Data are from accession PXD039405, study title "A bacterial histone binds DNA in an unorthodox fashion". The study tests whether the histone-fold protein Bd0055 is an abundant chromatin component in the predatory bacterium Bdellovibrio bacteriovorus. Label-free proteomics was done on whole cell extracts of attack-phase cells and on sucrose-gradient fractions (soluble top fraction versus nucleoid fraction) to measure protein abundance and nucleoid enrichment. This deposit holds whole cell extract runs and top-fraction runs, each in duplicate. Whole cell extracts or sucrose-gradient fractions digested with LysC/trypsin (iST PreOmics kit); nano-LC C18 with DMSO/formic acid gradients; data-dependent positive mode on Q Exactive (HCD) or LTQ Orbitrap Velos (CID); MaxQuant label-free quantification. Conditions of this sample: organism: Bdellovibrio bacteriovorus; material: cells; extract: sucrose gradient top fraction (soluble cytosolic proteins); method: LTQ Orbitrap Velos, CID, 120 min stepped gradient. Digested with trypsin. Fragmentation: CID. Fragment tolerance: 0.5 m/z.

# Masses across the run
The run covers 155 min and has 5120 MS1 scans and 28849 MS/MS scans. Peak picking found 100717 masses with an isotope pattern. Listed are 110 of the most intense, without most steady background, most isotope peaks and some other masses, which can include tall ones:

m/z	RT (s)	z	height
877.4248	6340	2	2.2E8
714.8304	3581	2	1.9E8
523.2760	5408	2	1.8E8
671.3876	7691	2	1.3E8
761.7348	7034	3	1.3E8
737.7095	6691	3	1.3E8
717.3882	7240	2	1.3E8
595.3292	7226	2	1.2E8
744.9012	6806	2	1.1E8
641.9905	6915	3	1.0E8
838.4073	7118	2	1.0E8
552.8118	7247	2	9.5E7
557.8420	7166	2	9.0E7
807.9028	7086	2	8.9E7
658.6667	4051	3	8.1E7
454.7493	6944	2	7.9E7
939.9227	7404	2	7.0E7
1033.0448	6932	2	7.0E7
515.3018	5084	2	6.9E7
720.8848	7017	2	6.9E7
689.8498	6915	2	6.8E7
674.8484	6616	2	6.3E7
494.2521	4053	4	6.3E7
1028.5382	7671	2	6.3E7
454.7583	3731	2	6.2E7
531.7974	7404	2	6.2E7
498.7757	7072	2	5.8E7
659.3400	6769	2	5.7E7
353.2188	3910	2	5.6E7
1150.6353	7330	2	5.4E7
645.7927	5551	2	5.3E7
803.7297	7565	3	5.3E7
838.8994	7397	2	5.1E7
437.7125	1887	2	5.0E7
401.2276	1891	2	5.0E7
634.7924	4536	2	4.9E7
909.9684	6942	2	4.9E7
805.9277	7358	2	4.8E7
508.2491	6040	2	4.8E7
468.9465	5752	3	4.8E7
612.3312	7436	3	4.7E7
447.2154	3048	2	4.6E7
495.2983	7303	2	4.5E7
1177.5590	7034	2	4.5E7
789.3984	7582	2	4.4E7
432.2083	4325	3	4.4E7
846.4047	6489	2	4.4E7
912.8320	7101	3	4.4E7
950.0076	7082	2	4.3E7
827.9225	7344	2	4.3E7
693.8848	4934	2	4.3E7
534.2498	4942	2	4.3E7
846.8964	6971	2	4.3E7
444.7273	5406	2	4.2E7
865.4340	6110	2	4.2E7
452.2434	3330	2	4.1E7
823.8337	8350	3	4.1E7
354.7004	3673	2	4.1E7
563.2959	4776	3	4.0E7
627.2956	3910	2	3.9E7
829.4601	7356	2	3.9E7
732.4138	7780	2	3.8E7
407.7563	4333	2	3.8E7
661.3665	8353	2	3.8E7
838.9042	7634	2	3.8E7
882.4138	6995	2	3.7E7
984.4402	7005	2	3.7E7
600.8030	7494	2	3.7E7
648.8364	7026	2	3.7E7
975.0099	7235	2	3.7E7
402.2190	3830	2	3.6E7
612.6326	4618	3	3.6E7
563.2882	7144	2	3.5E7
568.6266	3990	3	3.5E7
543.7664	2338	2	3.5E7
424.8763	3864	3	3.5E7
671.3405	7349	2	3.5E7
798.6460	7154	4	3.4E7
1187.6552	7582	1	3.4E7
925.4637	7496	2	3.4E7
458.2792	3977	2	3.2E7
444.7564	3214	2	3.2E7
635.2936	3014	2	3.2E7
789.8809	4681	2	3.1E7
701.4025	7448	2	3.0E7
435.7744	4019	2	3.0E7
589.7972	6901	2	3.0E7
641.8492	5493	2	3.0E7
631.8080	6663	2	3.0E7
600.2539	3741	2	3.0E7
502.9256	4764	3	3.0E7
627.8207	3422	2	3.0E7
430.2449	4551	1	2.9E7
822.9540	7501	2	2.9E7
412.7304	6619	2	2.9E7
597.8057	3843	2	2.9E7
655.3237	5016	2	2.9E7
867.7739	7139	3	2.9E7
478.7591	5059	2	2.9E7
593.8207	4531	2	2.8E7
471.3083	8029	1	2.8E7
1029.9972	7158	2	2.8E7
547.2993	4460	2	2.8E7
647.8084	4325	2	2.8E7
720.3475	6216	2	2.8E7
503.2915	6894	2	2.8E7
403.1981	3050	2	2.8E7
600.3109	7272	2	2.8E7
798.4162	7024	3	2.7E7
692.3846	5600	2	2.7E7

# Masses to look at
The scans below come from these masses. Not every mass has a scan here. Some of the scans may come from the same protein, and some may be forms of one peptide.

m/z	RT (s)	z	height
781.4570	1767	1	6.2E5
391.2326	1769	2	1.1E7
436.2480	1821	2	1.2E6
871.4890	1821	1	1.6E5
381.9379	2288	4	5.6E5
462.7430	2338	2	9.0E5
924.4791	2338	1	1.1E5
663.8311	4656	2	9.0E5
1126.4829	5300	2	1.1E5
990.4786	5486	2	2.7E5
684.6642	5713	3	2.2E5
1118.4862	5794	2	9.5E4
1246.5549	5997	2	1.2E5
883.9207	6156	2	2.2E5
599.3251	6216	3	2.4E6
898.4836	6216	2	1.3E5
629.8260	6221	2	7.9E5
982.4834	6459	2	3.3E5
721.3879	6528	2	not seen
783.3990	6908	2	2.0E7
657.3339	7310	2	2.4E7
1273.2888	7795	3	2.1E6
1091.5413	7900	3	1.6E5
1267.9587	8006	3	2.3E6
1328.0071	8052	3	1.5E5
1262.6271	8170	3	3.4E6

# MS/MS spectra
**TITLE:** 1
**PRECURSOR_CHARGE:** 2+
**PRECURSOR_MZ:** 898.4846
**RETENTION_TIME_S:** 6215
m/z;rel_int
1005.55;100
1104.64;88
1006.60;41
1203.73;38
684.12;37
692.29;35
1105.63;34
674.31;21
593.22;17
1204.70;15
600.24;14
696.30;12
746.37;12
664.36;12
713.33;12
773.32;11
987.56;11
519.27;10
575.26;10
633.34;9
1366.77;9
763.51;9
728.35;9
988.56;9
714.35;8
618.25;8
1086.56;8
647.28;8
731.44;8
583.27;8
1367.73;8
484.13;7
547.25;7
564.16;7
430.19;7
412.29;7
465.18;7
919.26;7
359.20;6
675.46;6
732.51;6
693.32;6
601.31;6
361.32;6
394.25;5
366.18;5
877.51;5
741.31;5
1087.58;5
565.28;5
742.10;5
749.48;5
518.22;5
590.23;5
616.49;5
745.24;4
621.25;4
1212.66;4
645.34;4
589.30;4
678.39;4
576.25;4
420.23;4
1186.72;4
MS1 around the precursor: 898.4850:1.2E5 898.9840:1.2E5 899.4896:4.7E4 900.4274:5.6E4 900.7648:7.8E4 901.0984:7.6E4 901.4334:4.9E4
Sequences that fit: {"AGVSDYVVKPFNSATLK": 0.99}
From: Chemotaxis protein CheY (cheY, Q6MM23)
What each peak is: 361.32: y3, 519.27: y5, 633.34: y6, 877.51: y8, 1005.55: y9, 1104.64: y10, 1203.73: y11, 1366.77: y12, 684.12: y12^2, 430.19: b5, 593.22: b6, 692.29: b7, 987.56: y9-H2O, 1086.56: y10-H2O, 1186.72: y11-NH3, 412.29: b5-H2O, 575.26: b6-H2O, 674.31: b7-H2O, 773.32: b8-H2O, 664.36: a7, 675.46: b7-H2O+i, 693.32: b7+i, 1006.60: y9+i, 1105.63: y10+i, 1204.70: y11+i, 1367.73: y12+i

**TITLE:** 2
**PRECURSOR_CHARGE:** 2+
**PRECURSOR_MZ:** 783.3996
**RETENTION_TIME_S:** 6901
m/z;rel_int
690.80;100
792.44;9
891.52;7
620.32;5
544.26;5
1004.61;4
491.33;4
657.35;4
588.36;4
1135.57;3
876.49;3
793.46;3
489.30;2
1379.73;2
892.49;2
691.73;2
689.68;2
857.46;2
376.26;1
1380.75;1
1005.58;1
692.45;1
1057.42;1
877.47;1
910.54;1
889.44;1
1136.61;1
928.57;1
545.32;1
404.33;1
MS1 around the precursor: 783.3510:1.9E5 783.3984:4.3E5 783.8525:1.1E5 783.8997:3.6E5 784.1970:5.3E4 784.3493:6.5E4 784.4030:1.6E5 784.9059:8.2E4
Sequences that fit: {"SVPFMLVTAESEQK": 0.99}
From: Chemotaxis protein CheY (cheY, Q6MM23)
What each peak is: 404.33: y3, 491.33: y4, 620.32: y5, 792.44: y7, 891.52: y8, 1004.61: y9, 1135.57: y10, 1379.73: y12, 690.80: y12^2, 544.26: b5-H2O, 657.35: b6-H2O, 928.57: b9-H2O, 793.46: y7+i, 892.49: y8+i, 1005.58: y9+i, 1136.61: y10+i, 1380.75: y12+i

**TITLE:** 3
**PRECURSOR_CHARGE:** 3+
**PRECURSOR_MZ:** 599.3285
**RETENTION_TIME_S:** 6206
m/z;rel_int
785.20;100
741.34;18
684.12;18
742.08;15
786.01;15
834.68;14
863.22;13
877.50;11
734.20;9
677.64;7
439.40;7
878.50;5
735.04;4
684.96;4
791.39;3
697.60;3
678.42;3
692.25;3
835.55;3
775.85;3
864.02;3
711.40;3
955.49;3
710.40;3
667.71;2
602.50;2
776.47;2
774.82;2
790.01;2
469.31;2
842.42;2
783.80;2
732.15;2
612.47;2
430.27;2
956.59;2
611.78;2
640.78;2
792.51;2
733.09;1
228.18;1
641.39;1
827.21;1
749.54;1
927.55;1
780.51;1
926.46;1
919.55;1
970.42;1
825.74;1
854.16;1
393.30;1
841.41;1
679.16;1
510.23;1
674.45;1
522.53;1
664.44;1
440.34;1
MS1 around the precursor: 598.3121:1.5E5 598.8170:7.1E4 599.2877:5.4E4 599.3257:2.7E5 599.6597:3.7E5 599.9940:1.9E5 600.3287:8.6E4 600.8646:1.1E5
Same neutral mass as scan 1, in a different charge state and at about the same time. The peaks in common include scan 1's b7, y8 and y12^2.
Sequences that fit: {"AGVSDYVVKPFNSATLK": 0.99}
From: Chemotaxis protein CheY (cheY, Q6MM23)
What each peak is: 877.50: y8, 439.40: y8^2, 602.50: y11^2, 684.12: y12^2, 741.34: y13^2, 785.20: y14^2, 834.68: y15^2, 863.22: y16^2, 692.25: b7, 791.39: b8, 792.51: b8+i, 878.50: y8+i

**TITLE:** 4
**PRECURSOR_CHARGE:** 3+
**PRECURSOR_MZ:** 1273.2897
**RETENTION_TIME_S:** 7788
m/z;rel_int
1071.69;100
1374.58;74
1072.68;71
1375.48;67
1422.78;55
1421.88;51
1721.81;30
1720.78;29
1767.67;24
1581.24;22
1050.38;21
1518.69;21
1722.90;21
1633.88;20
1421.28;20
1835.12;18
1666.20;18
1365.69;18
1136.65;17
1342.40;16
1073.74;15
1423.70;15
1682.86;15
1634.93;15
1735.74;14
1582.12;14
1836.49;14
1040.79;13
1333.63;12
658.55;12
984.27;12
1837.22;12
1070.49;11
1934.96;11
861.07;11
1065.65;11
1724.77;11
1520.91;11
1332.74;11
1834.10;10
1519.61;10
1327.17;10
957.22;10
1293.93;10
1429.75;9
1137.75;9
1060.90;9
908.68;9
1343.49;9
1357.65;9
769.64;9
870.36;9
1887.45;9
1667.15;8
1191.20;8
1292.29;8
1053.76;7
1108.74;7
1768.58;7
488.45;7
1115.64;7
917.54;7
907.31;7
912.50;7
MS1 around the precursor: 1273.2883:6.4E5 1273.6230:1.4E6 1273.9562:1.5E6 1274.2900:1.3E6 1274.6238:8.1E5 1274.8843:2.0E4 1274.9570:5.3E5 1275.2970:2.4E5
Sequences that fit: {"TALPM(ox)IQAAHDAGQPYGFVISDWNM(ox)PGMQGIDLLK": 0.98}
From: Chemotaxis protein CheY (cheY, Q6MM23)
What each peak is: 488.45: y4, 658.55: y6, 1071.69: y10, 1332.74: y12, 1633.88: y14, 1720.78: y15, 1327.17: y24^2, 1050.38: b10, 1421.88: b14, 870.36: b17^2, 1374.58: b25^2, 1422.78: b26^2, 1666.20: b31^2, 1836.49: b34^2, 861.07: y15^2 or b17-H2O^2, 1040.79: y18^2 or b20-H2O^2, 1518.69: y13 or b15, 1072.68: y10+i, 1634.93: y14+i, 1721.81: y15+i

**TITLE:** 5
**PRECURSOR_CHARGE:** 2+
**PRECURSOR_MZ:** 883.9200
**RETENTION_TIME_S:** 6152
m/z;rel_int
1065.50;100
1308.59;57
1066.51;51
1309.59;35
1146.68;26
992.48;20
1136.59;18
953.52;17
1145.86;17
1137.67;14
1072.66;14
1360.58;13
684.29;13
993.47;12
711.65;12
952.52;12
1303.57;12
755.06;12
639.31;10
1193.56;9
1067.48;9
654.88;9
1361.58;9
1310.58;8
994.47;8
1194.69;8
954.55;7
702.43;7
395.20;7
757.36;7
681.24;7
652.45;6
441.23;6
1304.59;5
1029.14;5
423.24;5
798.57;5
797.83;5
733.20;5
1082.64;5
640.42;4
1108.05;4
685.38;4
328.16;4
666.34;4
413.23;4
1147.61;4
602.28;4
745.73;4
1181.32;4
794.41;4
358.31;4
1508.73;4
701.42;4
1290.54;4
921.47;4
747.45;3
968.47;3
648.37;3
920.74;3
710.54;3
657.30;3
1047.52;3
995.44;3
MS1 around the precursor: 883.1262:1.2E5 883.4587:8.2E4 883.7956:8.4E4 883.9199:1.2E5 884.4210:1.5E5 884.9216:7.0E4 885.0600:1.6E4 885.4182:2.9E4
Sequences that fit: {"EESIN(deam)GAPVTEYDLTK": 0.95}
From: Uncharacterized protein (Bd3772, Q6MGZ3)
What each peak is: 639.31: y5, 968.47: y8, 1065.50: y9, 1136.59: y10, 1193.56: y11, 1308.59: y12, 654.88: y12^2, 711.65: y13^2, 1508.73: y14, 755.06: y14^2, 1047.52: y9-H2O, 1290.54: y12-H2O, 328.16: b3-H2O, 441.23: b4-H2O, 684.29: b7-H2O, 640.42: y5+i, 1066.51: y9+i, 1137.67: y10+i, 1194.69: y11+i, 1309.59: y12+i

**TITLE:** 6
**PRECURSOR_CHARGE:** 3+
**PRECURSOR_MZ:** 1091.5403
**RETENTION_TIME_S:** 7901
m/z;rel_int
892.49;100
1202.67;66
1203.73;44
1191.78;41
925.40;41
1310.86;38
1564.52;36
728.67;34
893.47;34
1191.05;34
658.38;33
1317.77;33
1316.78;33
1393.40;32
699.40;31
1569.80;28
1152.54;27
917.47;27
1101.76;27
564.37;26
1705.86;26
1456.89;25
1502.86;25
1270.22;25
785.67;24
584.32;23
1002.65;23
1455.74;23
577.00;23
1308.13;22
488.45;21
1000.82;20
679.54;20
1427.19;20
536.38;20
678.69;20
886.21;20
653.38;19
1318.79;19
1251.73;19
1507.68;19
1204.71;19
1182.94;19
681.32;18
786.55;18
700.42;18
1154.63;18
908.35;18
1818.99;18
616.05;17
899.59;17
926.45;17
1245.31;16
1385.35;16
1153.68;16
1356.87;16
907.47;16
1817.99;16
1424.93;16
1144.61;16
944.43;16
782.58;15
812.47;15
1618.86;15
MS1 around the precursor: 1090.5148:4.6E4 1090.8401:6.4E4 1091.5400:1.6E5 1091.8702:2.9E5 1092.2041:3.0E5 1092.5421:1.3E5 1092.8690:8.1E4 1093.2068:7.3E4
Compared with scan 4, this peptide measures about 545.25 Da lighter. The peaks in common include that scan's y4 and y6. Moved by the same mass, divided by the ion's charge: that scan's b25^2 to 1101.76 (b20^2 here), b31^2 to 1393.40 (b26^2 here).
Sequences that fit: {"IQAAHDAGQPYGFVISDWNMPGMQGIDLLK": 0.90}
From: Chemotaxis protein CheY (cheY, Q6MM23)
What each peak is: 488.45: y4, 658.38: y6, 917.47: y8, 536.38: y10^2, 1202.67: y11, 1316.78: y12, 1502.86: y13, 1817.99: y16, 1191.05: y21^2, 892.49: b9, 1152.54: b11, 577.00: b11^2, 1356.87: b13, 1455.74: b14, 728.67: b14^2, 886.21: b17^2, 1101.76: b20^2, 1308.13: b24^2, 1393.40: b26^2, 584.32: y5-NH3, 899.59: y8-H2O, 893.47: b9+i, 1153.68: b11+i, 1203.73: y11+i, 1317.77: y12+i, 1456.89: b14+i, 1818.99: y16+i

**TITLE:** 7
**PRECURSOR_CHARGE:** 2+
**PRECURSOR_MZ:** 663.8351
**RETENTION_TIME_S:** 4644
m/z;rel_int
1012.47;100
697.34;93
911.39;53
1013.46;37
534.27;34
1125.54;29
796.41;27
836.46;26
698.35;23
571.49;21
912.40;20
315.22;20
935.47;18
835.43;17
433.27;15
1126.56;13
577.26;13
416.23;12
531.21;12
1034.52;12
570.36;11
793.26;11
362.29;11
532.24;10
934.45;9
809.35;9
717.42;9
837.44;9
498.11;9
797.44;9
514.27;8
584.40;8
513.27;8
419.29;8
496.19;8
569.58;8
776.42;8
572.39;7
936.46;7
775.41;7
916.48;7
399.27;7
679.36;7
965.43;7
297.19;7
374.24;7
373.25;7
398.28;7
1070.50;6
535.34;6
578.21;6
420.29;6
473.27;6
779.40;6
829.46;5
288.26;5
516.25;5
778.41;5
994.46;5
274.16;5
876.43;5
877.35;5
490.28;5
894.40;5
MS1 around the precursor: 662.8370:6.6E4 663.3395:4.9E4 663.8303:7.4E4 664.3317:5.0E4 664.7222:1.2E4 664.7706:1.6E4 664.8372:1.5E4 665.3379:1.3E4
Sequences that fit: {"NSLTDVYTATNK": 0.99}
From: Uncharacterized protein (Bd3772, Q6MGZ3)
What each peak is: 362.29: y3, 433.27: y4, 534.27: y5, 697.34: y6, 796.41: y7, 911.39: y8, 1012.47: y9, 1125.54: y10, 315.22: b3, 416.23: b4, 531.21: b5, 793.26: b7, 965.43: b9, 516.25: y5-H2O, 679.36: y6-H2O, 778.41: y7-H2O, 779.40: y7-NH3, 994.46: y9-H2O, 297.19: b3-H2O, 398.28: b4-H2O, 399.27: b4-NH3, 513.27: b5-H2O, 514.27: b5-NH3, 775.41: b7-H2O, 776.42: b7-NH3, 876.43: b8-H2O, 535.34: y5+i, 698.35: y6+i, 797.44: y7+i, 912.40: y8+i, 1013.46: y9+i, 1126.56: y10+i

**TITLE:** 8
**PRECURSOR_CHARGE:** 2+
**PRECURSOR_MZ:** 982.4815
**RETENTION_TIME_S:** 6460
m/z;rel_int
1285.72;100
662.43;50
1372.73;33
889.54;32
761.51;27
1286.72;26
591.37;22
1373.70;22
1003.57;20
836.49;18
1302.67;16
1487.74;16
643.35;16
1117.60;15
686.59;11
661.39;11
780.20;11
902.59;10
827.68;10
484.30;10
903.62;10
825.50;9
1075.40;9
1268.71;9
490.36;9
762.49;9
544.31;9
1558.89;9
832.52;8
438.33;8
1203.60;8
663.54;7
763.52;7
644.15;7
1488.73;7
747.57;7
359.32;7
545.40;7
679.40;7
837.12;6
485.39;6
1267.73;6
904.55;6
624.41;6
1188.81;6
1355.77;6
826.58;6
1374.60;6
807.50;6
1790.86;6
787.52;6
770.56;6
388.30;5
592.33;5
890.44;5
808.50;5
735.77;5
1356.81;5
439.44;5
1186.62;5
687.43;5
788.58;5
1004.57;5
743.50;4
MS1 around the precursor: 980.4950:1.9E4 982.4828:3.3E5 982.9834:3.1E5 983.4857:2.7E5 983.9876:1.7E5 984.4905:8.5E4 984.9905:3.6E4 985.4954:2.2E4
Sequences that fit: {"EYLADSPANNGAVATMAIR": 0.99}
From: Uncharacterized protein (Bd3772, Q6MGZ3)
What each peak is: 359.32: y3, 490.36: y4, 591.37: y5, 662.43: y6, 761.51: y7, 832.52: y8, 889.54: y9, 1003.57: y10, 1117.60: y11, 1188.81: y12, 1285.72: y13, 643.35: y13^2, 1372.73: y14, 1487.74: y15, 1558.89: y16, 780.20: y16^2, 836.49: y17^2, 592.33: b5, 679.40: b6, 1075.40: b10, 1203.60: b12, 1302.67: b13, 1373.70: b14, 743.50: y7-H2O, 1267.73: y13-H2O, 1268.71: y13-NH3, 827.68: y17-H2O^2, 388.30: b3-H2O, 661.39: b6-H2O, 1186.62: b12-NH3, 663.54: y6+i, 762.49: y7+i, 890.44: y9+i, 1004.57: y10+i, 1286.72: y13+i, 1374.60: b14+i, 1488.73: y15+i

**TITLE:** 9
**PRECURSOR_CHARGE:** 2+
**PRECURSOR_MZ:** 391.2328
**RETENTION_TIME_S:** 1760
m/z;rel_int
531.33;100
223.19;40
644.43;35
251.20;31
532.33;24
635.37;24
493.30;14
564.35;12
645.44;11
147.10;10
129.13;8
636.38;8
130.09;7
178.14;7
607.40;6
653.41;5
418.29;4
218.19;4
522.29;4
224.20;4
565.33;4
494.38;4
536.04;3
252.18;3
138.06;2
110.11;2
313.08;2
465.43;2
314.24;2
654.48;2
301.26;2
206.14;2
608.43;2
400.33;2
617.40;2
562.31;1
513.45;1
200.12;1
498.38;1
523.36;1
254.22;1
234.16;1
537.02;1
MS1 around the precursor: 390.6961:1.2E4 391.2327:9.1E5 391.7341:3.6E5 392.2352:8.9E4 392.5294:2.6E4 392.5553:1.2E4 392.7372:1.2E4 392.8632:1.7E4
Sequences that fit: {"HILEAAK": 0.99}
From: Chemotaxis protein CheY (cheY, Q6MM23)
What each peak is: 147.10: y1, 218.19: y2, 418.29: y4, 531.33: y5, 644.43: y6, 251.20: b2, 493.30: b4, 564.35: b5, 635.37: b6, 129.13: y1-H2O, 223.19: a2, 607.40: a6, 494.38: b4+i, 532.33: y5+i, 565.33: b5+i, 636.38: b6+i, 645.44: y6+i

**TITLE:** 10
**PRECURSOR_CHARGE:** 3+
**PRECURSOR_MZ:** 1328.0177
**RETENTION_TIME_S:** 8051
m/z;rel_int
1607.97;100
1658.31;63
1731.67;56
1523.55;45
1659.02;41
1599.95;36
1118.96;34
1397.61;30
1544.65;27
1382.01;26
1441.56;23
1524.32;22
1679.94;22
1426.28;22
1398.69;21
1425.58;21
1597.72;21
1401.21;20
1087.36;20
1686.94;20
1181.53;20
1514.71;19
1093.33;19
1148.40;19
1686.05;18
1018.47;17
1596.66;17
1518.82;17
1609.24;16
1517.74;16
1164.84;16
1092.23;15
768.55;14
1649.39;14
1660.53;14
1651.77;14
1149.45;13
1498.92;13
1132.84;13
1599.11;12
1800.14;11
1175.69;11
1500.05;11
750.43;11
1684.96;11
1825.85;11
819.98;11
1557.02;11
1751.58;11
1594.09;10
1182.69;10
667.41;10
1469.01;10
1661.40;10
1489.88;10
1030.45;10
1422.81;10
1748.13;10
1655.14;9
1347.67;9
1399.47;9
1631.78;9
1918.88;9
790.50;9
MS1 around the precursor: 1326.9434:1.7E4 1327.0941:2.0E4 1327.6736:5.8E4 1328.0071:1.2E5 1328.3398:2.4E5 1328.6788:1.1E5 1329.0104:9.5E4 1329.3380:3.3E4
Sequences that fit: {"GYSLVFTPAPVSGAAVNNPNN(deam)ILSSISEYDLQSANGSVK": 0.30, "GYSLVFTPAPVSGAAVNNPN(deam)NILSSISEYDLQSANGSVK": 0.30, "GYSLVFTPAPVSGAAVNN(deam)PNNILSSISEYDLQSANGSVK": 0.15, "GYSLVFTPAPVSGAAVN(deam)NPNNILSSISEYDLQSANGSVK": 0.10}
From: Uncharacterized protein (Bd3772, Q6MGZ3)
What each peak is, taking the likeliest candidate: 790.50: y8, 1018.47: y10, 1181.53: y11, 1397.61: y13, 1597.72: y15, 1684.96: y16, 1118.96: y21^2, 1382.01: y27^2, 1425.58: y28^2, 1523.55: y30^2, 1607.97: y32^2, 1658.31: y33^2, 1731.67: y34^2, 667.41: b6, 768.55: b7, 1347.67: b14, 1517.74: b16, 1631.78: b17, 1093.33: b22^2, 1401.21: b28^2, 1596.66: b31^2, 1918.88: b38^2, 750.43: b7-H2O, 1651.77: b32-H2O^2, 1825.85: b36^2 or b19-NH3, 1182.69: y11+i, 1398.69: y13+i, 1518.82: b16+i

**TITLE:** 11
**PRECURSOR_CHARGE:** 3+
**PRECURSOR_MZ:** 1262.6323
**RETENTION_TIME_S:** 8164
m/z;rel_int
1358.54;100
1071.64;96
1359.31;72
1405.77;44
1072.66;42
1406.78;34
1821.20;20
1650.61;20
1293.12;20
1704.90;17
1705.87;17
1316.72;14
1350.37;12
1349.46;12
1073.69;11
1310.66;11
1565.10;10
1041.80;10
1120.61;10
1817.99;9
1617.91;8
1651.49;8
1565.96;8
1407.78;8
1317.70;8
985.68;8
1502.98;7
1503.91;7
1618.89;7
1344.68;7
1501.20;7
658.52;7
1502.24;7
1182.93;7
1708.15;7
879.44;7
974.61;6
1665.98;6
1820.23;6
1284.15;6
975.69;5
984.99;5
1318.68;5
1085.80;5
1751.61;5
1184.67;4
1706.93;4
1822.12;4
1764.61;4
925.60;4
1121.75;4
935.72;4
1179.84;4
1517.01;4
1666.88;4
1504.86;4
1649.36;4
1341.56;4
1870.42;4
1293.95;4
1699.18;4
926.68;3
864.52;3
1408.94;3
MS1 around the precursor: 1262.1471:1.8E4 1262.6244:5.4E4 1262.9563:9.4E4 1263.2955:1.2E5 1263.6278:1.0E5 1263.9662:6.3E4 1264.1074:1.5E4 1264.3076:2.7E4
Compared with scan 4, this peptide measures about 31.97 Da lighter. Shared peaks include that scan's y6 and y10. Shifted by that mass, divided by the ion's charge: that scan's b25^2 to 1358.54.
Sequences that fit: {"TALPMIQAAHDAGQPYGFVISDWNMPGMQGIDLLK": 0.90}
From: Chemotaxis protein CheY (cheY, Q6MM23)
What each peak is: 658.52: y6, 974.61: y9, 1071.64: y10, 1316.72: y12, 1617.91: y14, 1704.90: y15, 1817.99: y16, 1405.77: b14, 1665.98: b16, 935.72: b18^2, 984.99: b19^2, 1041.80: b20^2, 1358.54: b25^2, 1565.10: b29^2, 1184.67: y11-H2O, 1349.46: b25-H2O^2, 975.69: y9+i, 1072.66: y10+i, 1317.70: y12+i, 1618.89: y14+i, 1666.88: b16+i, 1705.87: y15+i

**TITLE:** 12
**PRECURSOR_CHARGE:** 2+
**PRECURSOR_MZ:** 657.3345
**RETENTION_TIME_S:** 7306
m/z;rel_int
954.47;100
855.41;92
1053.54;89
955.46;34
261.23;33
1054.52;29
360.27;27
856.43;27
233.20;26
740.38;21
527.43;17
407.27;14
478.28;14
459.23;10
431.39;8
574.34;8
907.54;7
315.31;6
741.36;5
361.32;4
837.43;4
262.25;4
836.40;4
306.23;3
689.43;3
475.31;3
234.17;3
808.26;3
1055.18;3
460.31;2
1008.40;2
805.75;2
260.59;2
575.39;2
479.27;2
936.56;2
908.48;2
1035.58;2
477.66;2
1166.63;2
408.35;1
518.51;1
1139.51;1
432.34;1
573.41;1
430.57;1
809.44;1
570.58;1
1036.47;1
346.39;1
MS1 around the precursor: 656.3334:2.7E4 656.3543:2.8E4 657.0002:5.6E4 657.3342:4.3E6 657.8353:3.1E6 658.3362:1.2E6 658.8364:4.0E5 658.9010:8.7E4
Sequences that fit: {"FLVVDDFATMR": 0.99}
From: Chemotaxis protein CheY (cheY, Q6MM23)
What each peak is: 306.23: y2, 407.27: y3, 478.28: y4, 740.38: y6, 855.41: y7, 954.47: y8, 1053.54: y9, 527.43: y9^2, 261.23: b2, 360.27: b3, 459.23: b4, 574.34: b5, 689.43: b6, 836.40: b7, 907.54: b8, 1008.40: b9, 837.43: y7-H2O, 233.20: a2, 431.39: a4, 361.32: b3+i, 408.35: y3+i, 479.27: y4+i, 575.39: b5+i, 741.36: y6+i, 856.43: y7+i, 908.48: b8+i, 955.46: y8+i, 1054.52: y9+i

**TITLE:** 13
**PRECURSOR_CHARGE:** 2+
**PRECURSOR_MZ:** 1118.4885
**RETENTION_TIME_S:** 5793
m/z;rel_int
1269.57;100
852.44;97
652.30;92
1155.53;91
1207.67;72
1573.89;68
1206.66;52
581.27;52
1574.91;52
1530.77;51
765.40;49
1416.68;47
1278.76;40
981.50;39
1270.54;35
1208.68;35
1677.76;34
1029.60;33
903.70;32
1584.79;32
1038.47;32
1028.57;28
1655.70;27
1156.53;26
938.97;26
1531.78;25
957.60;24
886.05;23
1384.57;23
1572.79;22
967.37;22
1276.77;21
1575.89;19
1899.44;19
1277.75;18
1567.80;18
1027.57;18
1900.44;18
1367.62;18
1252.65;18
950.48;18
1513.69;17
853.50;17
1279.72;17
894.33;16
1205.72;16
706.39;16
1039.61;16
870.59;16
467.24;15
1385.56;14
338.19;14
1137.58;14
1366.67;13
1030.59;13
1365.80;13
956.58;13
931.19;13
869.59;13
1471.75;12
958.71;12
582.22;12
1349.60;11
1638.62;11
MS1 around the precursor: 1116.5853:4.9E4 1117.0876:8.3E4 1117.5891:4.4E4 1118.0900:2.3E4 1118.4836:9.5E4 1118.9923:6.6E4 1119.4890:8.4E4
Sequences that fit: {"VMEAQM(ox)NFNSSESLANEYR": 0.95}
From: Uncharacterized protein (Bd3772, Q6MGZ3)
What each peak is: 338.19: y2, 467.24: y3, 581.27: y4, 652.30: y5, 765.40: y6, 852.44: y7, 981.50: y8, 1155.53: y10, 1269.57: y11, 1416.68: y12, 1530.77: y13, 1677.76: y14, 903.70: y15^2, 938.97: y16^2, 706.39: b6, 967.37: b8, 1384.57: b12, 1471.75: b13, 1584.79: b14, 1655.70: b15, 1137.58: y10-H2O, 1252.65: y11-NH3, 1513.69: y13-NH3, 950.48: b8-NH3, 1367.62: b12-NH3, 1638.62: b15-NH3, 582.22: y4+i, 853.50: y7+i, 1156.53: y10+i, 1270.54: y11+i, 1385.56: b12+i, 1531.78: y13+i

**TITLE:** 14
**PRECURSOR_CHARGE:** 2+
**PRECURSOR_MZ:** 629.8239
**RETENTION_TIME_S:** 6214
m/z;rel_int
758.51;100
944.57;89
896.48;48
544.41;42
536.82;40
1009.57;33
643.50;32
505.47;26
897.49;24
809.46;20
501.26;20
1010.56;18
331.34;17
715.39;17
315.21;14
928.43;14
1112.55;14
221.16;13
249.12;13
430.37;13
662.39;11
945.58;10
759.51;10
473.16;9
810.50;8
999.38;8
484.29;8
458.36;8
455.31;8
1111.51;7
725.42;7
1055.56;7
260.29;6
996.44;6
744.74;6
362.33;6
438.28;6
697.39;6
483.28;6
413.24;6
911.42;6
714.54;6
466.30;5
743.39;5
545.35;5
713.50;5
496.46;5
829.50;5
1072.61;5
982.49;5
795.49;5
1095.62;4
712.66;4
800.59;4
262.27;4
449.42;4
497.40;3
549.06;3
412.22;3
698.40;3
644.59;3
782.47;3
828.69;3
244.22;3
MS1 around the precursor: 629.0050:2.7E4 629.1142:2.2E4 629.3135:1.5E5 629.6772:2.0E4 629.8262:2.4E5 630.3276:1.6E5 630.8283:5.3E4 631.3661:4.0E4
Sequences that fit: {"ADQWDVNVALK": 0.99}
From: Uncharacterized protein (Bd3772, Q6MGZ3)
What each peak is: 260.29: y2, 331.34: y3, 430.37: y4, 544.41: y5, 643.50: y6, 758.51: y7, 944.57: y8, 1072.61: y9, 536.82: y9^2, 315.21: b3, 501.26: b4, 715.39: b6, 829.50: b7, 928.43: b8, 999.38: b9, 1112.55: b10, 413.24: y4-NH3, 1055.56: y9-NH3, 483.28: b4-H2O, 484.29: b4-NH3, 697.39: b6-H2O, 911.42: b8-NH3, 982.49: b9-NH3, 1095.62: b10-NH3, 473.16: y8^2 or a4, 545.35: y5+i, 644.59: y6+i, 759.51: y7+i, 945.58: y8+i

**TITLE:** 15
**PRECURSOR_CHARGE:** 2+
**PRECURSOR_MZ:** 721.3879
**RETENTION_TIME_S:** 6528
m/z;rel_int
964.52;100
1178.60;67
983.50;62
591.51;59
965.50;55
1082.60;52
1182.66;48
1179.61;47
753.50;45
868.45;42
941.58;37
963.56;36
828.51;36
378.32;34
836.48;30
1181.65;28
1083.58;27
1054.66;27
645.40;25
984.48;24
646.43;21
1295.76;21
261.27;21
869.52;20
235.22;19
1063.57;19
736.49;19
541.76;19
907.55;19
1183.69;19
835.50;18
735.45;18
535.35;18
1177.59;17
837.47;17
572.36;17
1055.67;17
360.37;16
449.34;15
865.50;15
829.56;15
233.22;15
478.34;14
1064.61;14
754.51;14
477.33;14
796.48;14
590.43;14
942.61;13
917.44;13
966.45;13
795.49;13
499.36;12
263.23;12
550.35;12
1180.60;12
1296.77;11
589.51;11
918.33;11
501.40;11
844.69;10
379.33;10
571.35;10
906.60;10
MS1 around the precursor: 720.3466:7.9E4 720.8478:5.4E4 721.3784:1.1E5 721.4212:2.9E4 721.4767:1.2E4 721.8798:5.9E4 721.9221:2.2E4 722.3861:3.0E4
Compared with scan 12, this peptide measures about 128.11 Da heavier. Recurring here: that scan's b2, b3, b7 and b8. Moved by the same mass: that scan's y3 to 535.35 (y4 here), y6 to 868.45 (y7 here), y7 to 983.50 (y8 here), y8 to 1082.60 (y9 here), y9 to 1181.65 (y10 here).
Sequences that fit: {"FLVVDDFATMRK": 0.90}
From: Chemotaxis protein CheY (cheY, Q6MM23)
What each peak is: 535.35: y4, 753.50: y6, 868.45: y7, 983.50: y8, 1082.60: y9, 1181.65: y10, 591.51: y10^2, 261.27: b2, 360.37: b3, 836.48: b7, 907.55: b8, 1295.76: b11, 735.45: y6-H2O, 736.49: y6-NH3, 233.22: a2, 754.51: y6+i, 837.47: b7+i, 869.52: y7+i, 984.48: y8+i, 1083.58: y9+i, 1296.77: b11+i

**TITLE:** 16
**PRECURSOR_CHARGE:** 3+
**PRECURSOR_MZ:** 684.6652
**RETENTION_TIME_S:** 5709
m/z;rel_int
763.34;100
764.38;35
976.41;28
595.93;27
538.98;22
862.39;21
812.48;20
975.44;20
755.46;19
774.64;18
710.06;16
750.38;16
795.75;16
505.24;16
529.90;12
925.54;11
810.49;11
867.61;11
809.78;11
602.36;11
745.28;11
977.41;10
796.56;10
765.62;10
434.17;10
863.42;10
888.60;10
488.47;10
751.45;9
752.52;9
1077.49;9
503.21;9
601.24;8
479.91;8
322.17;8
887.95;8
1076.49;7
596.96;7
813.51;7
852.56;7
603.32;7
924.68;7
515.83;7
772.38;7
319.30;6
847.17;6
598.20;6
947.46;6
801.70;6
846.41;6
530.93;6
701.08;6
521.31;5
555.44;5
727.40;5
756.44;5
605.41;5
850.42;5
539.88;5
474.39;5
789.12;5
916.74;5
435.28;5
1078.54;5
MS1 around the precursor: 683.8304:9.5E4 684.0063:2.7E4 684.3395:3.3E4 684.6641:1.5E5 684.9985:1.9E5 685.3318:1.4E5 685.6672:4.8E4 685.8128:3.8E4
Sequences that fit: {"K(cm)VLNELGYTNVEEADDGK": 0.65, "something else": 0.35}
From: Chemotaxis protein CheY (cheY, Q6MM23), if the peptide is right
What each peak is: 319.30: y3, 434.17: y4, 505.24: y5, 763.34: y7, 862.39: y8, 976.41: y9, 1077.49: y10, 755.46: b6, 812.48: b7, 975.44: b8, 488.47: b8^2, 1076.49: b9, 538.98: b9^2, 595.93: b10^2, 710.06: b12^2, 774.64: b13^2, 809.78: b14^2, 867.61: b15^2, 745.28: y7-H2O, 529.90: b9-H2O^2, 727.40: a6, 756.44: b6+i, 764.38: y7+i, 813.51: b7+i, 863.42: y8+i, 977.41: y9+i, 1078.54: y10+i

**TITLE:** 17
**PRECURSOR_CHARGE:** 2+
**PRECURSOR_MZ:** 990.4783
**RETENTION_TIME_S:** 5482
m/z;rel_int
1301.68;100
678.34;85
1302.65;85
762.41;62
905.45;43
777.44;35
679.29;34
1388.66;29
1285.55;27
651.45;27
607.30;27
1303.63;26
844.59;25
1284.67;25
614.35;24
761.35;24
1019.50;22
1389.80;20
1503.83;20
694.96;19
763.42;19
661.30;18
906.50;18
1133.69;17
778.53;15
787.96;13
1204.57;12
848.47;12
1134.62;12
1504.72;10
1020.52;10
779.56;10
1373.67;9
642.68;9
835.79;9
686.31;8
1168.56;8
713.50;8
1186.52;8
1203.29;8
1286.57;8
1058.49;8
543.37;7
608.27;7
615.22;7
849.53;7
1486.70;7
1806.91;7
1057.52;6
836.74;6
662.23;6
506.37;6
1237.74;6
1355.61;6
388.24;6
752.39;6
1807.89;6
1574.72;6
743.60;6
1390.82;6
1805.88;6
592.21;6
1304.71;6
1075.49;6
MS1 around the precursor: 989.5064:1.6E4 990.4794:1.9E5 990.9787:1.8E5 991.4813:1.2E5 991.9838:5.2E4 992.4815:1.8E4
Relative to scan 8, the neutral mass is about 15.99 Da heavier. The peaks in common include that scan's b5, b10 and b14. Shifted by that mass: scan 8's y4 to 506.37, y5 to 607.30, y6 to 678.34, y7 to 777.44, y8 to 848.47.
Sequences that fit: {"EYLADSPANNGAVATM(ox)AIR": 0.99}
From: Uncharacterized protein (Bd3772, Q6MGZ3)
What each peak is: 506.37: y4, 607.30: y5, 678.34: y6, 777.44: y7, 848.47: y8, 905.45: y9, 1019.50: y10, 1133.69: y11, 1204.57: y12, 1301.68: y13, 651.45: y13^2, 1388.66: y14, 694.96: y14^2, 1503.83: y15, 752.39: y15^2, 1574.72: y16, 787.96: y16^2, 844.59: y17^2, 592.21: b5, 1075.49: b10, 1373.67: b14, 1805.88: b18, 1486.70: y15-NH3, 388.24: b3-H2O, 1057.52: b10-H2O, 1058.49: b10-NH3, 1285.55: b13-NH3, 1355.61: b14-H2O, 661.30: b6-H2O or y6-NH3, 1284.67: y13-NH3 or b13-H2O, 608.27: y5+i, 778.53: y7+i, 849.53: y8+i, 906.50: y9+i, 1020.52: y10+i, 1134.62: y11+i, 1286.57: b13-NH3+i, 1389.80: y14+i, 1504.72: y15+i, 1806.91: b18+i

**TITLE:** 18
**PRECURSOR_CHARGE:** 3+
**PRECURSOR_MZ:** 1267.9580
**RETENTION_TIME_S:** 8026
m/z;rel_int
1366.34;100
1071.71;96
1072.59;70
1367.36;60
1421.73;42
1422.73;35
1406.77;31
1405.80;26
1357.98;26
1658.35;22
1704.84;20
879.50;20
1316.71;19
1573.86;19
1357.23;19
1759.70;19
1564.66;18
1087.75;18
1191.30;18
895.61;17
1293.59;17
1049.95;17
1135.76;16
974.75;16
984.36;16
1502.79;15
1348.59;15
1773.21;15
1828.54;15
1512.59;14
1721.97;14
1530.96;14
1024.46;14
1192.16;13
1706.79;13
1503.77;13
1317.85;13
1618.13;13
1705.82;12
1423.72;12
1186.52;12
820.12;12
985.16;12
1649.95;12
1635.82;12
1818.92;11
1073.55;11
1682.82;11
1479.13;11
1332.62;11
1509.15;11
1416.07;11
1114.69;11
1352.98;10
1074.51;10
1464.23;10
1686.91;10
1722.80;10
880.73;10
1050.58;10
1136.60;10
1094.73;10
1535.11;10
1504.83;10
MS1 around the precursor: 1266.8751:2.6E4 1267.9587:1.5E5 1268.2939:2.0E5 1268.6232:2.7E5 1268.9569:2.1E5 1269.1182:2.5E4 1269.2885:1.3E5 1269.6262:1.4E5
Compared with scan 4, this peptide measures about 16.00 Da lighter. Recurring here: scan 4's b10, b14 and y10. Shifted by that mass, divided by the ion's charge: scan 4's b25^2 to 1366.34, b34^2 to 1828.54, y12 to 1316.71, y15 to 1704.84.
Sequences that fit: {"TALPM(ox)IQAAHDAGQPYGFVISDWNMPGMQGIDLLK": 0.90}
From: Chemotaxis protein CheY (cheY, Q6MM23)
What each peak is: 1071.71: y10, 1316.71: y12, 1502.79: y13, 1704.84: y15, 1191.30: y21^2, 1050.58: b10, 1293.59: b13, 1421.73: b14, 1366.34: b25^2, 1828.54: b34^2, 1357.23: b25-H2O^2, 1405.80: b26-H2O^2, 1072.59: y10+i, 1317.85: y12+i, 1422.73: b14+i, 1503.77: y13+i, 1705.82: y15+i

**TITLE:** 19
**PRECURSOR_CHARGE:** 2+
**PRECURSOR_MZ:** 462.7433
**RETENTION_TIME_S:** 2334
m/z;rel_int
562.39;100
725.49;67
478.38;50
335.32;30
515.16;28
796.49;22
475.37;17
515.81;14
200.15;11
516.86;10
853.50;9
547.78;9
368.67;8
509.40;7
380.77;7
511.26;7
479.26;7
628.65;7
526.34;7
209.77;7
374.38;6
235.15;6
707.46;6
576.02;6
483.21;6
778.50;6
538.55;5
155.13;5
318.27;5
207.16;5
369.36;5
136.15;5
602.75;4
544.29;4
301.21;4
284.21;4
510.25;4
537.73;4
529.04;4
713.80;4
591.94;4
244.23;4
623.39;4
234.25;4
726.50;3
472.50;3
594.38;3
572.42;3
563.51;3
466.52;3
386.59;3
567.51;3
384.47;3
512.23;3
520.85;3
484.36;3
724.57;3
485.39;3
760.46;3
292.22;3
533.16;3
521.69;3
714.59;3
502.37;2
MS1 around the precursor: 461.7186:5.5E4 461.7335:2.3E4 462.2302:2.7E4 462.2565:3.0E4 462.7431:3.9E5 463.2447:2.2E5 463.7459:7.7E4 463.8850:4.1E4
Sequences that fit: {"AGAYSTGGIK": 0.99}
From: Uncharacterized protein (Bd3772, Q6MGZ3)
What each peak is: 374.38: y4, 475.37: y5, 562.39: y6, 725.49: y7, 796.49: y8, 853.50: y9, 200.15: b3, 707.46: y7-H2O, 760.46: b9-H2O, 335.32: a4, 136.15: Imm-Y, 563.51: y6+i, 726.50: y7+i

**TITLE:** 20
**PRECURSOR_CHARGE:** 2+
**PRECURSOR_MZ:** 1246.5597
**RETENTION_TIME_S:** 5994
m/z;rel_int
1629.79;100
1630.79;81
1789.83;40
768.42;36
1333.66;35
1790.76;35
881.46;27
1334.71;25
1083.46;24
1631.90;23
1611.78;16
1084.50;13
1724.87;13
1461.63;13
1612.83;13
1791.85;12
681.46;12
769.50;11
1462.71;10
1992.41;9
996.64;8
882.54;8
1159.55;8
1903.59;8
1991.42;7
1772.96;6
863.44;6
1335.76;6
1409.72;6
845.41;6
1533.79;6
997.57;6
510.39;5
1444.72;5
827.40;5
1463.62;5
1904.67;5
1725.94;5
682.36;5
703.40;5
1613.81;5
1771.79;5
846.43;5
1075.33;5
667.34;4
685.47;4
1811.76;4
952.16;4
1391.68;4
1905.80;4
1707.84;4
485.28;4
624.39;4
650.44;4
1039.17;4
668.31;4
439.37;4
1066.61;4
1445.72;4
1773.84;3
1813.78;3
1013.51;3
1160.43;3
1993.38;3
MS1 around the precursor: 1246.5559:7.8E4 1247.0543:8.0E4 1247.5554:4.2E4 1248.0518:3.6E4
Sequences that fit: {"TQDASSLC(cam)PAQSYSDISGNATYR": 0.99}
From: Uncharacterized protein (Bd3772, Q6MGZ3)
What each peak is: 439.37: y3, 510.39: y4, 624.39: y5, 681.46: y6, 768.42: y7, 881.46: y8, 996.64: y9, 1083.46: y10, 1333.66: y12, 667.34: y12^2, 1461.63: y13, 1629.79: y15, 1789.83: y16, 952.16: y17^2, 1039.17: y19^2, 703.40: b7, 1159.55: b11, 1409.72: b13, 1611.78: b15, 1724.87: b16, 1811.76: b17, 1066.61: y10-NH3, 1444.72: y13-NH3, 1771.79: y16-H2O, 485.28: b5-H2O, 685.47: b7-H2O, 845.41: b8-H2O, 1013.51: b10-H2O, 1391.68: b13-H2O, 1707.84: b16-NH3, 682.36: y6+i, 769.50: y7+i, 882.54: y8+i, 997.57: y9+i, 1084.50: y10+i, 1160.43: b11+i, 1334.71: y12+i, 1445.72: y13-NH3+i, 1462.71: y13+i, 1612.83: b15+i, 1630.79: y15+i, 1725.94: b16+i, 1790.76: y16+i

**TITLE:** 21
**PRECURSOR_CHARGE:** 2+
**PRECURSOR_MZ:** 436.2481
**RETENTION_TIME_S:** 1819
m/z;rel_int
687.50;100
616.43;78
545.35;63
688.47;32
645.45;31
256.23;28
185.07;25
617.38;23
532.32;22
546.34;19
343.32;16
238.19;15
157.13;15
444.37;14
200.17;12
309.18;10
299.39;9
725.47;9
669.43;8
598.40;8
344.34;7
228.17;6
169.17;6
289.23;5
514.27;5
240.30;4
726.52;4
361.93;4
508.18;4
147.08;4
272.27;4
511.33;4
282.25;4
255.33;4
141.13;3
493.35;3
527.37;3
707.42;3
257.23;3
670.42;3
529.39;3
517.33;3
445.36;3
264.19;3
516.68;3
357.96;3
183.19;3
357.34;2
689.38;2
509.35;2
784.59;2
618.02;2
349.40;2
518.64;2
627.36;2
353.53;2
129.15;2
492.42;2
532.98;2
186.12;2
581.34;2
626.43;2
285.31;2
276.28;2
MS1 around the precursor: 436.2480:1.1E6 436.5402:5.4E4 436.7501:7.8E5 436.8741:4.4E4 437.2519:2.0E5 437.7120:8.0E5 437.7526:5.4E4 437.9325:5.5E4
Sequences that fit: {"SPAATTPVK": 0.99}
From: Uncharacterized protein (Bd3772, Q6MGZ3)
What each peak is: 343.32: y3, 444.37: y4, 545.35: y5, 616.43: y6, 687.50: y7, 784.59: y8, 185.07: b2, 256.23: b3, 529.39: b6, 626.43: b7, 725.47: b8, 129.15: y1-H2O, 527.37: y5-H2O, 669.43: y7-H2O, 238.19: b3-H2O, 511.33: b6-H2O, 707.42: b8-H2O, 157.13: a2, 309.18: b4-H2O or y6^2, 598.40: y6-H2O or a7, 445.36: y4+i, 546.34: y5+i, 617.38: y6+i, 688.47: y7+i, 726.52: b8+i

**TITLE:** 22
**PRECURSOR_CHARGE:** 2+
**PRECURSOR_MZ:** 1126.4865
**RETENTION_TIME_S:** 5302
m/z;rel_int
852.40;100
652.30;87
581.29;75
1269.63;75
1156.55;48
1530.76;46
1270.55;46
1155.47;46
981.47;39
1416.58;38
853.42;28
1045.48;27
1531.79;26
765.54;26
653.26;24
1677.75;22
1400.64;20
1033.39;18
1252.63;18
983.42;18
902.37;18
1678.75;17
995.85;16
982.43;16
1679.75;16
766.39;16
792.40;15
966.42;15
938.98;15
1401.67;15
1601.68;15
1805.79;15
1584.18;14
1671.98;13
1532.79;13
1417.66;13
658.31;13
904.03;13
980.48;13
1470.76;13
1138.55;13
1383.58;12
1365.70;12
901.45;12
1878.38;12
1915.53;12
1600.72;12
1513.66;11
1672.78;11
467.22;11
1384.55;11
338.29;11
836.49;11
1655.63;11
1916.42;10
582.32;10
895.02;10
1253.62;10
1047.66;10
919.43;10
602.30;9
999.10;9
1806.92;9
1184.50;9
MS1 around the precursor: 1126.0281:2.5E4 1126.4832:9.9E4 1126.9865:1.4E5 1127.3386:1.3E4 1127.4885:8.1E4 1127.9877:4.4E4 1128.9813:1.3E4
Relative to scan 13, the neutral mass is about 16.00 Da heavier. The peaks in common include scan 13's y7, y8, y10, y11, y12, y13, y14 and y16^2. Moved by the same mass: that scan's b8 to 983.42, b12 to 1400.64, b14 to 1600.72.
Sequences that fit: {"VM(ox)EAQM(ox)NFNSSESLANEYR": 0.99}
From: Uncharacterized protein (Bd3772, Q6MGZ3)
What each peak is: 338.29: y2, 467.22: y3, 581.29: y4, 652.30: y5, 765.54: y6, 852.40: y7, 981.47: y8, 1155.47: y10, 1269.63: y11, 1416.58: y12, 1530.76: y13, 1677.75: y14, 1805.79: y15, 938.98: y16^2, 836.49: b7, 983.42: b8, 1184.50: b10, 1400.64: b12, 1600.72: b14, 1138.55: y10-NH3, 1252.63: y11-NH3, 1513.66: y13-NH3, 966.42: b8-NH3, 1383.58: b12-NH3, 582.32: y4+i, 653.26: y5+i, 766.39: y6+i, 853.42: y7+i, 982.43: y8+i, 1253.62: y11-NH3+i, 1270.55: y11+i, 1384.55: b12-NH3+i, 1401.67: b12+i, 1417.66: y12+i, 1531.79: y13+i, 1678.75: y14+i, 1806.92: y15+i

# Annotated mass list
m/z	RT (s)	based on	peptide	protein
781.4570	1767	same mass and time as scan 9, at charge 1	HILEAAK	cheY
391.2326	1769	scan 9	HILEAAK	cheY
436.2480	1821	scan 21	SPAATTPVK	Uncharacterized protein (Q6MGZ3)
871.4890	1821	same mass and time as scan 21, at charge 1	SPAATTPVK	Uncharacterized protein (Q6MGZ3)
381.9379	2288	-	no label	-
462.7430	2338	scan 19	AGAYSTGGIK	Uncharacterized protein (Q6MGZ3)
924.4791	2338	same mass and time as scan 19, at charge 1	AGAYSTGGIK	Uncharacterized protein (Q6MGZ3)
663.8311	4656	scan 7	NSLTDVYTATNK	Uncharacterized protein (Q6MGZ3)
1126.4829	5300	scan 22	VM(ox)EAQM(ox)NFNSSESLANEYR	Uncharacterized protein (Q6MGZ3)
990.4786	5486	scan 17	EYLADSPANNGAVATM(ox)AIR	Uncharacterized protein (Q6MGZ3)
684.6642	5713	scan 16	K(cm)VLNELGYTNVEEADDGK (uncertain)	cheY, if the peptide is right
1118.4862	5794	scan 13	VMEAQM(ox)NFNSSESLANEYR	Uncharacterized protein (Q6MGZ3)
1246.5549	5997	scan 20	TQDASSLC(cam)PAQSYSDISGNATYR	Uncharacterized protein (Q6MGZ3)
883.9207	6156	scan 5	EESIN(deam)GAPVTEYDLTK	Uncharacterized protein (Q6MGZ3)
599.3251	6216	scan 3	AGVSDYVVKPFNSATLK	cheY
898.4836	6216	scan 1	AGVSDYVVKPFNSATLK	cheY
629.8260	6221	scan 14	ADQWDVNVALK	Uncharacterized protein (Q6MGZ3)
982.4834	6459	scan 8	EYLADSPANNGAVATMAIR	Uncharacterized protein (Q6MGZ3)
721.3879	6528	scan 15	FLVVDDFATMRK	cheY
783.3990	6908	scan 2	SVPFMLVTAESEQK	cheY
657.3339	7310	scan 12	FLVVDDFATMR	cheY
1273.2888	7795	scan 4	TALPM(ox)IQAAHDAGQPYGFVISDWNM(ox)PGMQGIDLLK	cheY
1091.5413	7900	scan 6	IQAAHDAGQPYGFVISDWNMPGMQGIDLLK	cheY
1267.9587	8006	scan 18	TALPM(ox)IQAAHDAGQPYGFVISDWNMPGMQGIDLLK	cheY
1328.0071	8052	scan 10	GYSLVFTPAPVSGAAVNNPNN(deam)ILSSISEYDLQSANGSVK (uncertain)	Uncharacterized protein (Q6MGZ3)
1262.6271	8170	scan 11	TALPMIQAAHDAGQPYGFVISDWNMPGMQGIDLLK	cheY

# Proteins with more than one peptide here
- Scans 1, 2, 3, 4, 6, 9, 11, 12, 15 and 18: 7 peptides of Chemotaxis protein CheY (cheY, Q6MM23). These scans cover residues 21-32, 54-88 and 98-135 of its 154 residues. Scan 16 may belong here too.
- Scans 5, 7, 8, 10, 13, 14, 17, 19, 20, 21 and 22: 9 peptides of Uncharacterized protein (Bd3772, Q6MGZ3). These scans cover residues 122-131, 160-178, 181-192, 233-251, 276-284, 290-328, 341-363, 375-385 and 398-413 of its 441 residues.